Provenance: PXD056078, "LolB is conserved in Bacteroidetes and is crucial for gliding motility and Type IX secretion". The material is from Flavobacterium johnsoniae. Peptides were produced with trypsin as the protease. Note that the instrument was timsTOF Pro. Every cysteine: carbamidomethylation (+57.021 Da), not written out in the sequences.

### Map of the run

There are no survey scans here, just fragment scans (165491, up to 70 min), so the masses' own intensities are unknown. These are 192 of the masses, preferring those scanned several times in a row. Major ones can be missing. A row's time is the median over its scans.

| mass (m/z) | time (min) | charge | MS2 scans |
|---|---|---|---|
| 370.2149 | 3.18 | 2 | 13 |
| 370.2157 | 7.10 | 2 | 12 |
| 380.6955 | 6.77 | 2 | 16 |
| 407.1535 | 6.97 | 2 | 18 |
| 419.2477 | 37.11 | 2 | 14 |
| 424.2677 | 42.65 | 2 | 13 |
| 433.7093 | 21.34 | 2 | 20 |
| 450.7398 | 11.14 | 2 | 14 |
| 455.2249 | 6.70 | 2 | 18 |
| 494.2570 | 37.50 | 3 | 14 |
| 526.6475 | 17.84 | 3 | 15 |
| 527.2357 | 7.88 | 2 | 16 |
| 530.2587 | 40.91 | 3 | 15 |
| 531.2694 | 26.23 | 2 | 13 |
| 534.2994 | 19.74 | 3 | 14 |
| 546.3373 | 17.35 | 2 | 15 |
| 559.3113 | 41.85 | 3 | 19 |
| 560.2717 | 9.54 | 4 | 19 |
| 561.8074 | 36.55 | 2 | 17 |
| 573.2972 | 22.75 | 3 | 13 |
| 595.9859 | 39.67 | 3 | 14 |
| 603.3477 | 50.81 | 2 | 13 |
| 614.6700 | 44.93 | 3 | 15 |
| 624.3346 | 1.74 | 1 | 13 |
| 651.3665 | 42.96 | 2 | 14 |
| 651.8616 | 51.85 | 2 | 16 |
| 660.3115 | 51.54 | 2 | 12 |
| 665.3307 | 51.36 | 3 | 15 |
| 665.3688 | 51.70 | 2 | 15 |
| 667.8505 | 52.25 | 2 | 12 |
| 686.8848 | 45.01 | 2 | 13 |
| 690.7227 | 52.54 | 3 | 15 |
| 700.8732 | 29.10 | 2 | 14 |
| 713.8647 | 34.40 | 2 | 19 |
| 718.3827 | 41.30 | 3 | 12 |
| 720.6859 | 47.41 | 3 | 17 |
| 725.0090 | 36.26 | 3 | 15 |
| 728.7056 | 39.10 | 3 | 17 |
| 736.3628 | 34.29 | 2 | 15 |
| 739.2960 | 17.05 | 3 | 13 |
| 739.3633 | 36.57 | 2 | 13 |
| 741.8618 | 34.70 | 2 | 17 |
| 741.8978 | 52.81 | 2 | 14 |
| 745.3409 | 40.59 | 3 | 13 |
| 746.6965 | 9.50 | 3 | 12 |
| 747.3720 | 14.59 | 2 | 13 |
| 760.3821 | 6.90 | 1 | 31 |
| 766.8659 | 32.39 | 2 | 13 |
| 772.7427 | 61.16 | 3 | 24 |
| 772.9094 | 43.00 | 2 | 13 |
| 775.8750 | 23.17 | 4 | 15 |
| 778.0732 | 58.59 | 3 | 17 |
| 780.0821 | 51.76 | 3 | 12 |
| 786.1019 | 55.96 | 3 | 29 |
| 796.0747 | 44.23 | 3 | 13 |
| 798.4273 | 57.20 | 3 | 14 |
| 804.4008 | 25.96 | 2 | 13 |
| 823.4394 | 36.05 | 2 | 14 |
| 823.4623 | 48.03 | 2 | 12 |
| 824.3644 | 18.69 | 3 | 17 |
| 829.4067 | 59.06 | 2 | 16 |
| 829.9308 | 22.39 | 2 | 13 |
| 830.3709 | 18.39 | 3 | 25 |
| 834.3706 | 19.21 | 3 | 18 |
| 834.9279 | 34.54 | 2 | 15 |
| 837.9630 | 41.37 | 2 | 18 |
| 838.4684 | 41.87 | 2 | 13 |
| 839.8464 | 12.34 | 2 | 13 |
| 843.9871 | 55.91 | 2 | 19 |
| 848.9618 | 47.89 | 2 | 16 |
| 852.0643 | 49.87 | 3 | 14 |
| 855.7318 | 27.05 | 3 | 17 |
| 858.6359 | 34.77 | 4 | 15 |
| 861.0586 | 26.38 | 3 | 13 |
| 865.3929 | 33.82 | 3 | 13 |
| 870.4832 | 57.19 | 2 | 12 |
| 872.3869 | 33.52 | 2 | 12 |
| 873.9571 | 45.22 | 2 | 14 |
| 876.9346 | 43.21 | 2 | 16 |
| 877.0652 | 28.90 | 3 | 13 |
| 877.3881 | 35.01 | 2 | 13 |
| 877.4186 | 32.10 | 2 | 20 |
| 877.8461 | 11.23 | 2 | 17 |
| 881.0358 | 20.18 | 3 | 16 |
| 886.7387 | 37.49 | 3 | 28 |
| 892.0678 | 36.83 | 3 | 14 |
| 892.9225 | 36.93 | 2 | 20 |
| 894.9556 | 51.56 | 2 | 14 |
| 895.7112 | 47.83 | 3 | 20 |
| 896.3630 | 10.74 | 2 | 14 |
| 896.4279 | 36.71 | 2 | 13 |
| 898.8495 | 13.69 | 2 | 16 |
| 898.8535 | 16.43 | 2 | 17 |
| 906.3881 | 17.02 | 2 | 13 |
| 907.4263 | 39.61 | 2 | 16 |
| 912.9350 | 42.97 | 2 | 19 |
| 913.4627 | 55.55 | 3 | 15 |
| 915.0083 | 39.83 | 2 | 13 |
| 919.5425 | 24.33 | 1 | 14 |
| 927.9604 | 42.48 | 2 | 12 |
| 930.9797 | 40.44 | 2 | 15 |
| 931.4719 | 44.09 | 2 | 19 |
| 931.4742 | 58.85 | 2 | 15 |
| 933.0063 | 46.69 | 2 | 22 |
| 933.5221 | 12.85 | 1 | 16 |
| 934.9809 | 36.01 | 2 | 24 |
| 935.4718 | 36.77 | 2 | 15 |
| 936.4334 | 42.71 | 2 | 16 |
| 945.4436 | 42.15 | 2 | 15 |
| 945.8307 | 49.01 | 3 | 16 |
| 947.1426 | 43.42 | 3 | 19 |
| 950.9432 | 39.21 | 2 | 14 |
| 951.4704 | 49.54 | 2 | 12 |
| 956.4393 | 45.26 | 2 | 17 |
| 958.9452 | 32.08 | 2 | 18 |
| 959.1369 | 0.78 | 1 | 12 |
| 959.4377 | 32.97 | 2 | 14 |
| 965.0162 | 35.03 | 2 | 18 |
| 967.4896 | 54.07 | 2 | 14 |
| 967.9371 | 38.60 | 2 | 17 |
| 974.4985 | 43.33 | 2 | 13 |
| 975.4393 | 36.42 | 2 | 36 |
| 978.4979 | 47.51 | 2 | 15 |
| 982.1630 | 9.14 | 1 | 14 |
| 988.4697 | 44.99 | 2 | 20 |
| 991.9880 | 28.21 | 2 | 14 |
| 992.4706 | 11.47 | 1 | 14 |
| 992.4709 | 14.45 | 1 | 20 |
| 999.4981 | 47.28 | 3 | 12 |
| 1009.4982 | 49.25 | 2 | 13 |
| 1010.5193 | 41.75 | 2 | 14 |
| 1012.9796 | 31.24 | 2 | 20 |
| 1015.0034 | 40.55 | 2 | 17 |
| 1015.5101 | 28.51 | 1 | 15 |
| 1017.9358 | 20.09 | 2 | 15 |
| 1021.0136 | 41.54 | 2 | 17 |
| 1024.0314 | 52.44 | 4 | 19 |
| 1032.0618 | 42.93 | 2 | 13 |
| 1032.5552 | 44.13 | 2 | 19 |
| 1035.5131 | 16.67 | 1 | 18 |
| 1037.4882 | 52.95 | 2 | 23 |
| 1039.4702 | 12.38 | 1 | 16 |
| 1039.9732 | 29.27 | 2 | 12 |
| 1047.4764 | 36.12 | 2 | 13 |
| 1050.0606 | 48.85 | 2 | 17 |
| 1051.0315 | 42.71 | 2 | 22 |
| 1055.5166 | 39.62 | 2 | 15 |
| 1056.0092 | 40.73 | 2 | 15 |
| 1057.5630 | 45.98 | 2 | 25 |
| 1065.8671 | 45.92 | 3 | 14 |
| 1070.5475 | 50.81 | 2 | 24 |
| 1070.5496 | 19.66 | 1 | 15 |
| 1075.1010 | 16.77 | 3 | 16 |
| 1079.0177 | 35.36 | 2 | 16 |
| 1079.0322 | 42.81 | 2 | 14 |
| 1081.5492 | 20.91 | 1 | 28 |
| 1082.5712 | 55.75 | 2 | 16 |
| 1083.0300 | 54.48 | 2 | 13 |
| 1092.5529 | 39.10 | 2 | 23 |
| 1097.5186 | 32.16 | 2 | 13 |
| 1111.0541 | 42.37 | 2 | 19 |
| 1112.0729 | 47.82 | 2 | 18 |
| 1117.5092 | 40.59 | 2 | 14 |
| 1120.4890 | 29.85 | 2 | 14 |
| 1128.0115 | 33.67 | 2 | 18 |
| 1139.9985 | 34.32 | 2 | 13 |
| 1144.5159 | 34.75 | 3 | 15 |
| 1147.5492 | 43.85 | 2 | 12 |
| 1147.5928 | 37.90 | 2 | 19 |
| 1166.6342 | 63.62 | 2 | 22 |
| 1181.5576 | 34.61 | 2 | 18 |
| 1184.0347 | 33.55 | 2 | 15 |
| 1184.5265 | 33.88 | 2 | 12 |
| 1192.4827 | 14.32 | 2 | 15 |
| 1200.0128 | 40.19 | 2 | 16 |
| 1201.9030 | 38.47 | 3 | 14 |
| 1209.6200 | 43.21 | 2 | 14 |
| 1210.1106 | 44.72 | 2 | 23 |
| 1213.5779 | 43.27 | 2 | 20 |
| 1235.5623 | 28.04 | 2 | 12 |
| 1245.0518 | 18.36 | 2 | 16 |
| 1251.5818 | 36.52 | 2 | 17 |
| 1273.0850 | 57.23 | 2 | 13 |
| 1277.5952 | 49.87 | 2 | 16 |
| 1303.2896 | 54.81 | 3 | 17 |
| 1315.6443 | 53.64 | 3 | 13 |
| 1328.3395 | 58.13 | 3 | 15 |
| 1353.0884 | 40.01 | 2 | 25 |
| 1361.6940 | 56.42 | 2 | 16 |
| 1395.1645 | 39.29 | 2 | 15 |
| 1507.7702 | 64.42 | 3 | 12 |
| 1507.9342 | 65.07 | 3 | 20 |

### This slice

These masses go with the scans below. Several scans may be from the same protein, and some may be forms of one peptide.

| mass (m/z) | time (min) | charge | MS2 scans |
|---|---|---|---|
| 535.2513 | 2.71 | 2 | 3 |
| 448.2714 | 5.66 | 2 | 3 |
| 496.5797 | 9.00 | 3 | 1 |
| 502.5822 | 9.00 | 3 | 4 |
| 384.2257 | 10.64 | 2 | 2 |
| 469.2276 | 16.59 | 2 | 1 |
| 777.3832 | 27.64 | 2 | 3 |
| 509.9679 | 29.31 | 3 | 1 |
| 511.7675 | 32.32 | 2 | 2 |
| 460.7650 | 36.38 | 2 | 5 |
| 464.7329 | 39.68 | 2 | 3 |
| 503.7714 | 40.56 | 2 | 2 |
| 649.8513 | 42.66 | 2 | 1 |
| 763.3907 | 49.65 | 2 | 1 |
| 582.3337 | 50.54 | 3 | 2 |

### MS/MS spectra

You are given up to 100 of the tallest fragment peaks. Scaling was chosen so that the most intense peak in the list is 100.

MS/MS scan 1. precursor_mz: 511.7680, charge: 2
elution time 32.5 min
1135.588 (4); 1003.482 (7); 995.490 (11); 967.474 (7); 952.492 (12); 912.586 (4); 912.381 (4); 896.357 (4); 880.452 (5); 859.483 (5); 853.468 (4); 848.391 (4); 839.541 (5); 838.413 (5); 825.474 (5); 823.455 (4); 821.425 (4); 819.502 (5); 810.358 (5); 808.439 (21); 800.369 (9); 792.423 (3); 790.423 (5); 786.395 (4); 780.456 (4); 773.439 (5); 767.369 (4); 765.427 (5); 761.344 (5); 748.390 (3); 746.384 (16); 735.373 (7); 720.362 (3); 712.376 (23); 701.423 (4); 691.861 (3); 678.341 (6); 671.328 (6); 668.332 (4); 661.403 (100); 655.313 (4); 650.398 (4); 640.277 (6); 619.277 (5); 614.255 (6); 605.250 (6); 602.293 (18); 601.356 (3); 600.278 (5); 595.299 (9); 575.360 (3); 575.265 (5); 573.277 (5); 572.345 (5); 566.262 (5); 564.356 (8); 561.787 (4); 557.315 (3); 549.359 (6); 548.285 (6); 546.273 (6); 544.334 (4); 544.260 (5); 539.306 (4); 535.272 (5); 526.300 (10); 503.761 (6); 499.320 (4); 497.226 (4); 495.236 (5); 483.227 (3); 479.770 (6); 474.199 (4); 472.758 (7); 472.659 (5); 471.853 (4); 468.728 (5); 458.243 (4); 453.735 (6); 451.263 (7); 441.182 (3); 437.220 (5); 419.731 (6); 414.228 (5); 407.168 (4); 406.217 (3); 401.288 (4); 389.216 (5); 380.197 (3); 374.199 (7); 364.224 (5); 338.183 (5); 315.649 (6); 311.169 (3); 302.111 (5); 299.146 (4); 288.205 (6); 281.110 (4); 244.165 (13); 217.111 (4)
Annotated peaks: y2 +IR at 288.205; y3 +L at 401.288; y4 +Y at 564.356; y5 +P at 661.403; y6 +M[Oxidation] at 808.439; b4-H2O at 441.182; prec-CH4SO 2+ at 479.770
Match: DVM[Oxidation]PYLIR
Confidence: 0.98
From: L-proline dehydrogenase (SAMN05444388_11539, A0A1M6TKJ6)

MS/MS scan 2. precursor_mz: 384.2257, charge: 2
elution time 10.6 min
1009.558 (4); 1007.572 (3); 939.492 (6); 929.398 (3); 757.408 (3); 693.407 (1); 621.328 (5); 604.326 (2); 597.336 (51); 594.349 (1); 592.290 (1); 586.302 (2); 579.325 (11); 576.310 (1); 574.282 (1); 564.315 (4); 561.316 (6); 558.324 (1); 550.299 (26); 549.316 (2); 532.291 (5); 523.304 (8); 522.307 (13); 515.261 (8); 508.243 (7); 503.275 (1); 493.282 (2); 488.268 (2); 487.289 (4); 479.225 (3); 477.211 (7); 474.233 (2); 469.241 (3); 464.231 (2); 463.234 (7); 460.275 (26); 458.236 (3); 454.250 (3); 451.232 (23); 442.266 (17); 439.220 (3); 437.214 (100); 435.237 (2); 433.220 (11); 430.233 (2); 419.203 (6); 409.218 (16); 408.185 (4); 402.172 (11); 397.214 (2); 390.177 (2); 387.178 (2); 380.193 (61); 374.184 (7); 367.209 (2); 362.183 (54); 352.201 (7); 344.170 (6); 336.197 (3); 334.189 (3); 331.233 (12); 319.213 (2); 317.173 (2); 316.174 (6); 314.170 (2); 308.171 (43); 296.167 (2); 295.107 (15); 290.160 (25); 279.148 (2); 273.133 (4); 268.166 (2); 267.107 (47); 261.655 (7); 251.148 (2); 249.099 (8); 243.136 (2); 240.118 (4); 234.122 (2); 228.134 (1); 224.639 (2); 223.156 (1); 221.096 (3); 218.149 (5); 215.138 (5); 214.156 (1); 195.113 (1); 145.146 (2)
Annotated peaks: y2 +AK at 218.149; y3 +I at 331.233; y4 +E at 460.275; y5 +H at 597.336; b3 +GLH at 308.171; b4 +E at 437.214; b5 +I at 550.299; b6 +A at 621.328; y4-H2O at 442.266; y5-H2O at 579.325; b3-H2O at 290.160; b4-H2O at 419.203; b5-H2O at 532.291; a4 at 409.218; int(LH-CO) at 223.156; int(HE-H2O) at 249.099; int(LH) at 251.148; int(HE) at 267.107; int(EIA) at 314.170; int(LHE-H2O) at 362.183; int(LHE) at 380.193; int(HEIA) at 451.232
Match: GLHEIAK
Confidence: 0.99
From: L-proline dehydrogenase (SAMN05444388_11539, A0A1M6TKJ6)

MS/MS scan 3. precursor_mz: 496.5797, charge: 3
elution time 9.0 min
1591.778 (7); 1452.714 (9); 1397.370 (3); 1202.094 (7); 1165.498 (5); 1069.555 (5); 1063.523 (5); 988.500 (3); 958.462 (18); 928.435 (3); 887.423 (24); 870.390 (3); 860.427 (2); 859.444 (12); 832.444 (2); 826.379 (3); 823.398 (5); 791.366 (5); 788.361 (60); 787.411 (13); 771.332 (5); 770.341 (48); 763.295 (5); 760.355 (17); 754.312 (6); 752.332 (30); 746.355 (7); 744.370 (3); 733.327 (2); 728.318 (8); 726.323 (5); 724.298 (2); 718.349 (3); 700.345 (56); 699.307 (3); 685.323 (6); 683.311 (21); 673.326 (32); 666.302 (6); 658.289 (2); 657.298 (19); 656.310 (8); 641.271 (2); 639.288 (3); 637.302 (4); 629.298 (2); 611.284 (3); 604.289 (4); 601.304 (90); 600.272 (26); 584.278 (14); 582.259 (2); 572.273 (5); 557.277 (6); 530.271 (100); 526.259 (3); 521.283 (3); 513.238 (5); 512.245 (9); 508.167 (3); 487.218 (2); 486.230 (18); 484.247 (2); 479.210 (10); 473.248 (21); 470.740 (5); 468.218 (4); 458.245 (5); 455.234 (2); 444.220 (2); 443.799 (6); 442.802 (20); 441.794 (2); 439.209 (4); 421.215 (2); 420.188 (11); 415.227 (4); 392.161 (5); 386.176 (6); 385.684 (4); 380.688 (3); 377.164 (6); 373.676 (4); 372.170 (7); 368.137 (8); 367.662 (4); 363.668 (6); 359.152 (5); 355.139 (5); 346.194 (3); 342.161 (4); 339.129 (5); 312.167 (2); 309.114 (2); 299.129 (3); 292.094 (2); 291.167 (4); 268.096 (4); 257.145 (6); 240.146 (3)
Annotated peaks: y4 at 473.248; y5 +G at 530.271; y6 +A at 601.304; y8 +SV at 787.411; y13 2+ at 666.302; b4 at 486.230; b5 +N at 600.272; b7 +TS at 788.361; b8 +V at 887.423; b8 2+ at 444.220; b9 +A at 958.462; b11 2+ +GQ at 572.273; b13 2+ +T[Dehydrated]S at 657.298; y4-H2O at 455.234; y5-NH3 at 513.238; y6-NH3 at 584.278; y11-H2O 2+ at 557.277; b4-H2O at 468.218; b5-H2O at 582.259; b6-H2O at 683.311; b6-H2O 2+ at 342.161; b7-H2O at 770.341; b7-NH3 at 771.332; b8-NH3 at 870.390; a7 at 760.355; prec 2+ at 744.370
Match: RAEENTSVAGQT[Dehydrated]SR
Confidence: 0.50
Also possible: RAEENTSVAGQTS[Dehydrated]R - 0.40
From: L-proline dehydrogenase (SAMN05444388_11539, A0A1M6TKJ6)

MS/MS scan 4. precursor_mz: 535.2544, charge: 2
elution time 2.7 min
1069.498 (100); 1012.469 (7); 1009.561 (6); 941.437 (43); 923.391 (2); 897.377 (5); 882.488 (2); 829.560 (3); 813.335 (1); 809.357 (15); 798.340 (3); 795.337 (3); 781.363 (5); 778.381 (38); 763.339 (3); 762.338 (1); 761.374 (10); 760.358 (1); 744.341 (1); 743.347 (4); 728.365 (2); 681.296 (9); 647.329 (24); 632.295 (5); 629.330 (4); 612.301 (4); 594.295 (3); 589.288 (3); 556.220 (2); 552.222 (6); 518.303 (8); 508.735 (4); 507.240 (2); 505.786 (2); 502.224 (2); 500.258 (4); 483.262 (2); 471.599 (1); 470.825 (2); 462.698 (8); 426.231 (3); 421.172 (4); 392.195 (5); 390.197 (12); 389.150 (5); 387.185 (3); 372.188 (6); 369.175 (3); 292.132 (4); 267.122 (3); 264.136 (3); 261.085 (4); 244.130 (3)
Annotated peaks: y3 +ENK at 390.197; y4 +K at 518.303; y5 +E at 647.329; y6 +M at 778.381; y7 +Y at 941.437; y8 +A at 1012.469; b3 +GAY at 292.132; b5 +ME at 552.222; b7 +KE at 809.357; b8 +N at 923.391; y2-NH3 at 244.130; y3-H2O at 372.188; y5-H2O at 629.330; y6-H2O at 760.358; a3 at 264.136; prec at 1069.498; int(EKE-H2O) at 369.175; int(EKE) at 387.185
Match: GAYMEKENK
Confidence: 0.99
From: L-proline dehydrogenase (SAMN05444388_11539, A0A1M6TKJ6)

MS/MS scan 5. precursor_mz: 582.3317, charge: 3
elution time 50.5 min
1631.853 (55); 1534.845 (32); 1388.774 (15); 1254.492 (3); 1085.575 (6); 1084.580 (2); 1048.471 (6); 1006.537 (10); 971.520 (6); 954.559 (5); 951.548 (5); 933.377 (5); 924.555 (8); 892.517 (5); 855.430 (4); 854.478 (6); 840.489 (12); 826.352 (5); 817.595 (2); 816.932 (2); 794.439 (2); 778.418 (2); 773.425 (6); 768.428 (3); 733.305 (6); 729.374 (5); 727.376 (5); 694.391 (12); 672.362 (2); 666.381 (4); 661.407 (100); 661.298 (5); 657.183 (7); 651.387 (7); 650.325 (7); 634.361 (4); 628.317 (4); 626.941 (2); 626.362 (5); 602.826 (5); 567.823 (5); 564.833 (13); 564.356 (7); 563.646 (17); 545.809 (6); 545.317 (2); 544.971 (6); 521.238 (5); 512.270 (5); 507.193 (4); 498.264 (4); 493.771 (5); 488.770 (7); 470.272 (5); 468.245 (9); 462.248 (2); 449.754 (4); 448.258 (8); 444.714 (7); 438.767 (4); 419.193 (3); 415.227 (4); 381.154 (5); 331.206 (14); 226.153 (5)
Annotated peaks: y4 at 564.356; y5 +P at 661.407; y5 2+ at 331.206; y8 +DVM at 1006.537; y9 2+ +K at 567.823; y12 2+ +GPV at 694.391; y13 +F at 1534.845; b4 at 415.227; b8 at 854.478; b10 +VM at 1084.580; int(PFGPVK) at 626.362
Match: LPFGPVKDVMPYLIR
Confidence: 0.99
From: L-proline dehydrogenase (SAMN05444388_11539, A0A1M6TKJ6)

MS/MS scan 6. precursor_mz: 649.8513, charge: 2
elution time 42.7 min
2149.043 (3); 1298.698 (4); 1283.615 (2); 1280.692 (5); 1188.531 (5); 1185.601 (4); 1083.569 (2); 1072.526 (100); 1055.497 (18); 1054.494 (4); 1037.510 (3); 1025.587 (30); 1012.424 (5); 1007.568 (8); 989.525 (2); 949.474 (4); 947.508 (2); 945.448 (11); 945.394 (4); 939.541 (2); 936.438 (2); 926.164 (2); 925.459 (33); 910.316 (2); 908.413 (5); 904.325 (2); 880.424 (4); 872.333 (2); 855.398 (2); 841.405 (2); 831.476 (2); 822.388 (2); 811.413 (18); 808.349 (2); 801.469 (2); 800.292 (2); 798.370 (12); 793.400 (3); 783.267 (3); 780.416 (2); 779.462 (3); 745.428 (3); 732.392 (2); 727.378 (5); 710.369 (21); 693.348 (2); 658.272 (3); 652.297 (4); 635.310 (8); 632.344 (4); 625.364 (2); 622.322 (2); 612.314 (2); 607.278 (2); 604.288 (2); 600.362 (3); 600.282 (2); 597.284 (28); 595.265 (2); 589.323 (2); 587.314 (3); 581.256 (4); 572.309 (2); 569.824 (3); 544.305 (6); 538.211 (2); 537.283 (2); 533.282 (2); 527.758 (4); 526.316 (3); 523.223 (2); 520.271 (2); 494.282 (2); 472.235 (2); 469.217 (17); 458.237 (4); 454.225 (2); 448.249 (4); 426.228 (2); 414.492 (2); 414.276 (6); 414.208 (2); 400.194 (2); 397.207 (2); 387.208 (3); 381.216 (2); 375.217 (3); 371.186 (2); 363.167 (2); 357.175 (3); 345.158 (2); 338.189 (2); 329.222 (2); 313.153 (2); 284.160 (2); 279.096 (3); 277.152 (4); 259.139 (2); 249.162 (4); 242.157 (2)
Annotated peaks: y2 +YR at 338.189; y3 +M at 469.217; y4 +Q at 597.284; y5 +L at 710.369; y6 +T at 811.413; y7 +N at 925.459; y8 +F at 1072.526; y9 +I at 1185.601; b5 at 589.323; y5-NH3 at 693.348; y6-H2O at 793.400; y6-H2O 2+ at 397.207; y7-NH3 at 908.413; y7-H2O 2+ at 454.225; y8-H2O at 1054.494; y8-NH3 at 1055.497; y8-H2O 2+ at 527.758; b5-NH3 at 572.309; prec at 1298.698; int(FNT-H2O) at 345.158; int(FNT) at 363.167
Match: IIFNTLQMYR
Confidence: 0.99
From: L-proline dehydrogenase (SAMN05444388_11539, A0A1M6TKJ6)

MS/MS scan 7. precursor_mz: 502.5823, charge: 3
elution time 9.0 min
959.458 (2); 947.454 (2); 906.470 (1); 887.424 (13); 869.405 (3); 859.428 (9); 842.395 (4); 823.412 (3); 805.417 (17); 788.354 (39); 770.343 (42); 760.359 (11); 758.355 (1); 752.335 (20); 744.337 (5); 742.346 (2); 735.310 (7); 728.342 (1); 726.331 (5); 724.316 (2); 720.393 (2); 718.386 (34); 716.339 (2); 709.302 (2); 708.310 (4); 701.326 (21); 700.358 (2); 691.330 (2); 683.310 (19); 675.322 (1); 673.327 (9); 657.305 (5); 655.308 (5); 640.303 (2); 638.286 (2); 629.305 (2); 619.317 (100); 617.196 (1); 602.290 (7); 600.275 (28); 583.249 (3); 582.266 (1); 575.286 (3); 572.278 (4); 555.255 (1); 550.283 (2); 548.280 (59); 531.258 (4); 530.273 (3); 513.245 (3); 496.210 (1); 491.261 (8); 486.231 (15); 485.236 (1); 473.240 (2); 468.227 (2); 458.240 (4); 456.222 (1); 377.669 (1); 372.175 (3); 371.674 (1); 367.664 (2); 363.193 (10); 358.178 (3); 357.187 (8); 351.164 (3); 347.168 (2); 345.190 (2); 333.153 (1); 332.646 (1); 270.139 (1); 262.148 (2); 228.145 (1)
Annotated peaks: y2 +SR at 262.148; y3 +T at 363.193; y4 +Q at 491.261; y5 +G at 548.280; y6 +A at 619.317; y7 +V at 718.386; y8 +S at 805.417; y9 +T at 906.470; y11 2+ +EN at 575.286; y13 2+ +AE at 675.322; b2 +RA at 228.145; b3 +E at 357.187; b4 +E at 486.231; b5 +N at 600.275; b6 +T at 701.326; b6 2+ at 351.164; b7 +S at 788.354; b8 +V at 887.424; b11 2+ +AGQ at 572.278; y3-H2O at 345.190; y4-H2O at 473.240; y5-H2O at 530.273; y5-NH3 at 531.258; y6-NH3 at 602.290; b4-H2O at 468.227; b5-H2O at 582.266; b5-NH3 at 583.249; b6-H2O at 683.310; b7-H2O at 770.343; b8-H2O at 869.405; b13-H2O 2+ at 657.305; a4 at 458.240; a6 at 673.327; a7 at 760.359; a8 at 859.428
Match: RAEENTSVAGQTSR
Confidence: 0.99
From: L-proline dehydrogenase (SAMN05444388_11539, A0A1M6TKJ6)

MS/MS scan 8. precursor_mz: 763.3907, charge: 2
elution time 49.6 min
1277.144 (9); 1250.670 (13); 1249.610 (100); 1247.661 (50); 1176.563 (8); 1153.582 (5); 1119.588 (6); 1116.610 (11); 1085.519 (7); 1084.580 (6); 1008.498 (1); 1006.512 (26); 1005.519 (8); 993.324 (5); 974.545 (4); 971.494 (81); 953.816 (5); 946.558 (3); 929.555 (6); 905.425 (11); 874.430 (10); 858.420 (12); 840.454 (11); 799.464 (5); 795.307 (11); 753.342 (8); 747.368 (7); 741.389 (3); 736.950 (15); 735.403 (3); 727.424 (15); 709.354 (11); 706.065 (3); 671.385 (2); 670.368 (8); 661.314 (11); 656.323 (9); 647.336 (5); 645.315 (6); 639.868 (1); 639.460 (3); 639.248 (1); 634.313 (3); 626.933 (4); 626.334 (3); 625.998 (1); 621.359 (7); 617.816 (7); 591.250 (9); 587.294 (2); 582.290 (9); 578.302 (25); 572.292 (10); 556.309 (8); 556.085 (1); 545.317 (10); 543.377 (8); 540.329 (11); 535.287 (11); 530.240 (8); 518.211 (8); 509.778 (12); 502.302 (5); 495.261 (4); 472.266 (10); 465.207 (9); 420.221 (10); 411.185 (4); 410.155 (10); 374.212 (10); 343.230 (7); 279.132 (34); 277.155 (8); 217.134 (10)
Annotated peaks: y2 +PY at 279.132; y9 at 1005.519; y11 +PF at 1249.610; b2 +YL at 277.155; b3 +P at 374.212; b5 +FG at 578.302; b10 at 1116.610; b11 +M at 1247.661
Match: YLPFGPVKDVMPY
Confidence: 0.90
From: L-proline dehydrogenase (SAMN05444388_11539, A0A1M6TKJ6)

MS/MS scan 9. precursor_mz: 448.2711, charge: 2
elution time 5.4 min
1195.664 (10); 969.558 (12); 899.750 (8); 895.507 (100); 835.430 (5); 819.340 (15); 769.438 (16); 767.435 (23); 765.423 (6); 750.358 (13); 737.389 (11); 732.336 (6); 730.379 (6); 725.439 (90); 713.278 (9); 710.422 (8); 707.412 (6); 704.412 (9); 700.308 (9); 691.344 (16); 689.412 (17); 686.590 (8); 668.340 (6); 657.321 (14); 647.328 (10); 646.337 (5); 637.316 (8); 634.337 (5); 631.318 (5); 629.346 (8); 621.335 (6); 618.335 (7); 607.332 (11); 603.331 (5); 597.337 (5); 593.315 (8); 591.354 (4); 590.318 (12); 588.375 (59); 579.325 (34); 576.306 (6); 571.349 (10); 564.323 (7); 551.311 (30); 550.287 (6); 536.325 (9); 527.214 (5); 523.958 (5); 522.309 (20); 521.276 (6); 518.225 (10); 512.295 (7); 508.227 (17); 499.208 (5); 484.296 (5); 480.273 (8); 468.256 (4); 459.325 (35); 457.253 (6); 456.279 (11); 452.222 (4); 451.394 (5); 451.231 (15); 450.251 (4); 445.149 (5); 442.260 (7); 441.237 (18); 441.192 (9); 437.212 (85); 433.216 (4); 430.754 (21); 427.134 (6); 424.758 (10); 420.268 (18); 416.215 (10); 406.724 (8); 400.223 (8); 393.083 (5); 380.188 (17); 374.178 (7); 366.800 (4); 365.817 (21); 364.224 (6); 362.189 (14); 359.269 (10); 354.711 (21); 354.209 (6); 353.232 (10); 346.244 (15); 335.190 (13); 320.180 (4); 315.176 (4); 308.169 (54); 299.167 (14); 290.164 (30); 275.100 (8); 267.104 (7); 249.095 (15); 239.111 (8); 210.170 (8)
Relative to scan 2, this peptide measures about 128.09 Da heavier. Recurring here: that scan's b3, b4 and b6. Moved by the same mass: scan 2's y2 to 346.244 (y3 here), y3 to 459.325 (y4 here), y4 to 588.375 (y5 here), y5 to 725.439 (y6 here).
Annotated peaks: y3 +AKK at 346.244; y4 +I at 459.325; y5 +E at 588.375; y6 +H at 725.439; b3 +GLH at 308.169; b4 +E at 437.212; b6 +IA at 621.335; y5-NH3 at 571.349; y6-H2O at 707.412; y6-H2O 2+ at 354.209; y6-NH3 2+ at 354.711; b3-H2O at 290.164; b6-H2O at 603.331; int(HEIA) at 451.231
Match: GLHEIAKK
Confidence: 0.99
From: L-proline dehydrogenase (SAMN05444388_11539, A0A1M6TKJ6)

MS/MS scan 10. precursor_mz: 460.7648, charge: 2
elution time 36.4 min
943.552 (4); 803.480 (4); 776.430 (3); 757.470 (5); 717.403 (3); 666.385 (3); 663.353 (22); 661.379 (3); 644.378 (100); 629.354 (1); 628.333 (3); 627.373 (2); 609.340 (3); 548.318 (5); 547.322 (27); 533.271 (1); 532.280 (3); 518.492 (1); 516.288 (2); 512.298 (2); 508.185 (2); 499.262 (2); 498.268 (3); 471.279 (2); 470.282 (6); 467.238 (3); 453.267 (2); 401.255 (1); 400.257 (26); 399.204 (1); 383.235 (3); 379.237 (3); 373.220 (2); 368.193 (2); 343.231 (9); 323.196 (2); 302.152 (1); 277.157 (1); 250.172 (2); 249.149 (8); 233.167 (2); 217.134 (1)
Annotated peaks: y3 +PVK at 343.231; y4 +G at 400.257; y5 +F at 547.322; y6 +P at 644.378; y7 +L at 757.470; y7 2+ at 379.237; b2 +YL at 277.157; y4-NH3 at 383.235; int(PFG) at 302.152; int(PFGP) at 399.204
Match: YLPFGPVK
Confidence: 0.99
From: L-proline dehydrogenase (SAMN05444388_11539, A0A1M6TKJ6)

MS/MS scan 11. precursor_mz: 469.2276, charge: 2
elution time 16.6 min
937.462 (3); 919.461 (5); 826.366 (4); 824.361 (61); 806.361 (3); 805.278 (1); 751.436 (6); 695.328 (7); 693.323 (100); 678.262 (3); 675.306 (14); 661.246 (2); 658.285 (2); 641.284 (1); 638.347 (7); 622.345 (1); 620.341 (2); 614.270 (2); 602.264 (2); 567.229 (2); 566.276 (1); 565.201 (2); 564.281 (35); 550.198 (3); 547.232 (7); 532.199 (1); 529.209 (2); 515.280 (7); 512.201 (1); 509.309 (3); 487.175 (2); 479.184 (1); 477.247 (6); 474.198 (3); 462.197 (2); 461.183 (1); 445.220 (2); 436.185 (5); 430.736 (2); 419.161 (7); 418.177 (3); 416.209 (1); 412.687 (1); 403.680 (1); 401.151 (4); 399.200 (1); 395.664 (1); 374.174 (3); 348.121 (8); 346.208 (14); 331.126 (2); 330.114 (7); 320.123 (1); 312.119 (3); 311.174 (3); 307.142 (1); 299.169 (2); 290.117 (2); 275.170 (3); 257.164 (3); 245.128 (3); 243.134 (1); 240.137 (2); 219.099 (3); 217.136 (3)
Annotated peaks: y2 +QK at 275.170; y3 +A at 346.208; y4 +M at 477.247; y5 +S at 564.281; y6 +E at 693.323; y7 +M at 824.361; y7 2+ at 412.687; b2 +LM at 245.128; b3 +E at 374.174; y6-H2O at 675.306; y7-H2O at 806.361; y7-H2O 2+ at 403.680; a2 at 217.136; int(SMA) at 290.117; int(MES-H2O) at 330.114; int(MES) at 348.121; int(SMAQ) at 418.177; int(ESMA) at 419.161
Match: LMESMAQK
Confidence: 0.99
From: L-proline dehydrogenase (SAMN05444388_11539, A0A1M6TKJ6)
Likely also present: NALESFKK, 2+, precursor 468.76. Ions: b3 at 299.169; y4 at 509.309; y5 at 638.347; y6 at 751.436

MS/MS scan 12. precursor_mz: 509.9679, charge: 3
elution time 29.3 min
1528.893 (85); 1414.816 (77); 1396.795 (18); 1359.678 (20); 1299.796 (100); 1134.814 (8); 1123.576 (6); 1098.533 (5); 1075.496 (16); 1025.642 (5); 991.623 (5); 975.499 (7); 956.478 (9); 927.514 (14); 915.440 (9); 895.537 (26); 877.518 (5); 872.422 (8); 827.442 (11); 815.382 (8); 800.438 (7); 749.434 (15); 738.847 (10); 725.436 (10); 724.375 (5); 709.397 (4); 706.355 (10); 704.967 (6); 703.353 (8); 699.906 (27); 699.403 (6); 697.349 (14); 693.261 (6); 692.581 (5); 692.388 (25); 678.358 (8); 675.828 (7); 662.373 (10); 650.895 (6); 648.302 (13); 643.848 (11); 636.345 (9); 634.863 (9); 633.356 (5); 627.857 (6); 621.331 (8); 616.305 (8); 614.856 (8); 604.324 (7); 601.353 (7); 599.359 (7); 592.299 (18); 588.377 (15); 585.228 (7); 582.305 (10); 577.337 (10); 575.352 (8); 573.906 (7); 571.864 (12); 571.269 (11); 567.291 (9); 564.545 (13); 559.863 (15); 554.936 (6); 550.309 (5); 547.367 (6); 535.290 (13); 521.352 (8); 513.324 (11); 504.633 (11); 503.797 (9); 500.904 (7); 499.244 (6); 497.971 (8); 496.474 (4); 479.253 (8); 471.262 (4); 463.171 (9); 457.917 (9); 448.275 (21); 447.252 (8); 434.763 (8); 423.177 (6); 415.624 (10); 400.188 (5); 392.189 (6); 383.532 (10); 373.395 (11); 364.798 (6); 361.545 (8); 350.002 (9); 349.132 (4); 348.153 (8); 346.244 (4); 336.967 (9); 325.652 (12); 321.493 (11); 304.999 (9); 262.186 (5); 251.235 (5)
Against scan 9, the neutral mass is about 632.35 Da heavier. Recurring here: scan 9's y3, y5 and y6.
Annotated peaks: y3 +AKK at 346.244; y5 +EI at 588.377; y6 +H at 725.436; y8 +GL at 895.537; y8 2+ at 448.275; y11 +YLK at 1299.796; y12 +D at 1414.816; b3 +LDY at 392.189; b5 +LK at 633.356; b9 2+ at 535.290; y8-H2O at 877.518; y9-NH3 2+ at 503.797; y10-H2O 2+ at 559.863; y12-H2O at 1396.795; y12-NH3 2+ at 699.403
Match: LDYLKGLHEIAKK
Confidence: 0.99
From: L-proline dehydrogenase (SAMN05444388_11539, A0A1M6TKJ6)

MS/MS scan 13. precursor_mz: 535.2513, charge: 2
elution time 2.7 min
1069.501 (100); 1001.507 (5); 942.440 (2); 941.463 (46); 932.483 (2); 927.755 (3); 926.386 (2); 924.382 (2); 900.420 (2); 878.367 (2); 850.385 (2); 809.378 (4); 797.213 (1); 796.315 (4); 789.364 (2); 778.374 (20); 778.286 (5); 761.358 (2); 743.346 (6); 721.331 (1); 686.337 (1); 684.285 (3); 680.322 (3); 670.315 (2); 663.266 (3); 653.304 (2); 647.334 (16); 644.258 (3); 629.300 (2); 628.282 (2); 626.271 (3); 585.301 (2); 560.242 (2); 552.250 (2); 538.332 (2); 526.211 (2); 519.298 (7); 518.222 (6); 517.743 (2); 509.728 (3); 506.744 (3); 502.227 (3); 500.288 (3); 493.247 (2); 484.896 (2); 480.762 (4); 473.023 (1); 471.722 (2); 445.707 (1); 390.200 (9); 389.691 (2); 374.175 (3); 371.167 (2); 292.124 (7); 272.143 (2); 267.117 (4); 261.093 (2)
Same precursor as scan 4 and at about the same time. The peaks in common include scan 4's b3, y3, y5 and y6.
Annotated peaks: y3 +ENK at 390.200; y5 +EK at 647.334; y6 +M at 778.374; y6 2+ at 389.691; y8 2+ +AY at 506.744; b3 +GAY at 292.124; y4-H2O at 500.288; y6-NH3 at 761.358; prec at 1069.501
Match: GAYMEKENK
Confidence: 0.90
From: L-proline dehydrogenase (SAMN05444388_11539, A0A1M6TKJ6)

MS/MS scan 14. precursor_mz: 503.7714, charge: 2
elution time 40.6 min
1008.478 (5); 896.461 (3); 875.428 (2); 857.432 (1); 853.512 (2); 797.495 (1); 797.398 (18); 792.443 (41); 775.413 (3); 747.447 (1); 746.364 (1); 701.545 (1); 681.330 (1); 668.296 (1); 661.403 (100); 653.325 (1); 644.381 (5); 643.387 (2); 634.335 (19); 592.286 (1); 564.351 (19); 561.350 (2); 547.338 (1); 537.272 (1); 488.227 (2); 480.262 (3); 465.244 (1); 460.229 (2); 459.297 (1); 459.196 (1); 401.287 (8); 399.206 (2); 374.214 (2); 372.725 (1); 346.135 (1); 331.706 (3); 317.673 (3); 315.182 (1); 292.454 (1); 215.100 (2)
Relative to scan 1, this peptide measures about 15.99 Da lighter. The peaks in common include scan 1's y3, y4 and y5. Shifted by that mass: scan 1's y6 to 792.443.
Annotated peaks: y3 +LIR at 401.287; y4 +Y at 564.351; y5 +P at 661.403; y6 +M at 792.443; b2 +DV at 215.100; y5-NH3 at 644.381; y6-NH3 at 775.413
Match: DVMPYLIR
Confidence: 0.99
From: L-proline dehydrogenase (SAMN05444388_11539, A0A1M6TKJ6)

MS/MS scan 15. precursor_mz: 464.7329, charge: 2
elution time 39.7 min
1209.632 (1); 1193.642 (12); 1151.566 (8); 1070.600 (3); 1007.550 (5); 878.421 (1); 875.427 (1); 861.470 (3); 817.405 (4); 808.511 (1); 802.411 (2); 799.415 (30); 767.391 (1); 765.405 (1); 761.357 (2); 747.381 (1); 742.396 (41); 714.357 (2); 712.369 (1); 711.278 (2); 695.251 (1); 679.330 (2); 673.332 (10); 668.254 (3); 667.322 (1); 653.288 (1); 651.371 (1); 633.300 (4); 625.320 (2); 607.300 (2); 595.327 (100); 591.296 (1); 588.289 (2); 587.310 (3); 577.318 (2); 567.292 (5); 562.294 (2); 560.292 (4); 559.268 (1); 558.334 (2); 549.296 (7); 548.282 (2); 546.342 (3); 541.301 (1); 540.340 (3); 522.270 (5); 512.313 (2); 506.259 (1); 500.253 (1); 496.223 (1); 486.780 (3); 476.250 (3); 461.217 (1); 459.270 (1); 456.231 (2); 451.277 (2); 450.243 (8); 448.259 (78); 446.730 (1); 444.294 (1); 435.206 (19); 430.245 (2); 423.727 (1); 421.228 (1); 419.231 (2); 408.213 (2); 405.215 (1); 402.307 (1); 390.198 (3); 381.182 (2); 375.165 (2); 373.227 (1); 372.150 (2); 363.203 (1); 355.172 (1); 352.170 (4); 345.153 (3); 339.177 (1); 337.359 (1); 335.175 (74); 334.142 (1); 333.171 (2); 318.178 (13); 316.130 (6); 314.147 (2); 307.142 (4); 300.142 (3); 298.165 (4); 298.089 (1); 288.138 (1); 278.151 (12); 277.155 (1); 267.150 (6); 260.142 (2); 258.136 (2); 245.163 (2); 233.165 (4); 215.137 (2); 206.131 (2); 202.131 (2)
Annotated peaks: y2 +MK at 278.151; y3 +G at 335.175; y4 +I at 448.259; y5 +F at 595.327; y5 2+ at 298.165; y6 +F at 742.396; y7 +G at 799.415; b3 +EGF at 334.142; y2-H2O at 260.142; y4-H2O at 430.245; b3-H2O at 316.130; b6-H2O at 633.300
Match: EGFFIGMK
Confidence: 0.99
From: L-proline dehydrogenase (SAMN05444388_11539, A0A1M6TKJ6)

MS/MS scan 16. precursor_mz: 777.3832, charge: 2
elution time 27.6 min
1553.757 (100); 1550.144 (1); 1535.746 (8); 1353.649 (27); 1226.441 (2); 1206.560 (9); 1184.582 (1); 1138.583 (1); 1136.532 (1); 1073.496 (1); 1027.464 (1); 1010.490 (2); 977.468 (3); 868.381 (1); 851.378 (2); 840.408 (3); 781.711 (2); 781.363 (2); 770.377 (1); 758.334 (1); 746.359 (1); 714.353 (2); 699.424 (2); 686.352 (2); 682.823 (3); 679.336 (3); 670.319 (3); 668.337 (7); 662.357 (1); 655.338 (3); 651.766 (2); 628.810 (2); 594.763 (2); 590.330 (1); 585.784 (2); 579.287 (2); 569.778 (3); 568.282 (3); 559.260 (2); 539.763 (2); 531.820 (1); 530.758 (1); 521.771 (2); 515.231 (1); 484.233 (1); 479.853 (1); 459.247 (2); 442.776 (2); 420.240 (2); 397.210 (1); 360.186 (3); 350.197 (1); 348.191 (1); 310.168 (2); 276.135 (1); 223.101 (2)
Annotated peaks: y3 +SYK at 397.210; y4 +S at 484.233; y7 +NEL at 840.408; y8 +H at 977.468; y9 2+ +T at 539.763; y10 2+ +G at 568.282; y11 +A at 1206.560; y12 +F at 1353.649; b3 +SIF at 348.191; b7 at 714.353; b11 2+ at 579.287; y9-H2O 2+ at 530.758; y10-H2O 2+ at 559.260; prec at 1553.757; int(FAG) at 276.135
Match: SIFAGTHNELSSYK
Confidence: 0.99
From: L-proline dehydrogenase (SAMN05444388_11539, A0A1M6TKJ6)

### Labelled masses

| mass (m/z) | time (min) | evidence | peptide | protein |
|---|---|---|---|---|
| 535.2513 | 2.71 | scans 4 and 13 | GAYMEKENK | L-proline dehydrogenase (A0A1M6TKJ6) |
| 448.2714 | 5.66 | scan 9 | GLHEIAKK | L-proline dehydrogenase (A0A1M6TKJ6) |
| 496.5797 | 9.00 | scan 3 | RAEENTSVAGQT[Dehydrated]SR (site uncertain) | L-proline dehydrogenase (A0A1M6TKJ6) |
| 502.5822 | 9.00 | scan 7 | RAEENTSVAGQTSR | L-proline dehydrogenase (A0A1M6TKJ6) |
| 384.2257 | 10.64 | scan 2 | GLHEIAK | L-proline dehydrogenase (A0A1M6TKJ6) |
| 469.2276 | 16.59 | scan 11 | LMESMAQK | L-proline dehydrogenase (A0A1M6TKJ6) |
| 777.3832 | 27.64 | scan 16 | SIFAGTHNELSSYK | L-proline dehydrogenase (A0A1M6TKJ6) |
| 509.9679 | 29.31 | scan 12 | LDYLKGLHEIAKK | L-proline dehydrogenase (A0A1M6TKJ6) |
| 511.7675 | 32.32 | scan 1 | DVM[Oxidation]PYLIR | L-proline dehydrogenase (A0A1M6TKJ6) |
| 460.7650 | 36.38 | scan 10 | YLPFGPVK | L-proline dehydrogenase (A0A1M6TKJ6) |
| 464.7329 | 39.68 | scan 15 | EGFFIGMK | L-proline dehydrogenase (A0A1M6TKJ6) |
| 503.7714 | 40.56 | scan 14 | DVMPYLIR | L-proline dehydrogenase (A0A1M6TKJ6) |
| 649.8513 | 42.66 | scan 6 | IIFNTLQMYR | L-proline dehydrogenase (A0A1M6TKJ6) |
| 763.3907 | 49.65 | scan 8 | YLPFGPVKDVMPY | L-proline dehydrogenase (A0A1M6TKJ6) |
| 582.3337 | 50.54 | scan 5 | LPFGPVKDVMPYLIR | L-proline dehydrogenase (A0A1M6TKJ6) |

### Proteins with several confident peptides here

- Scans 1, 2, 3, 4, 5, 6, 7, 8, 9, 10, 11, 12, 13, 14, 15 and 16: 13 peptides of L-proline dehydrogenase (SAMN05444388_11539, A0A1M6TKJ6). These scans cover residues 207-216, 220-240, 244-252, 289-310 and 345-374 of its 389 residues.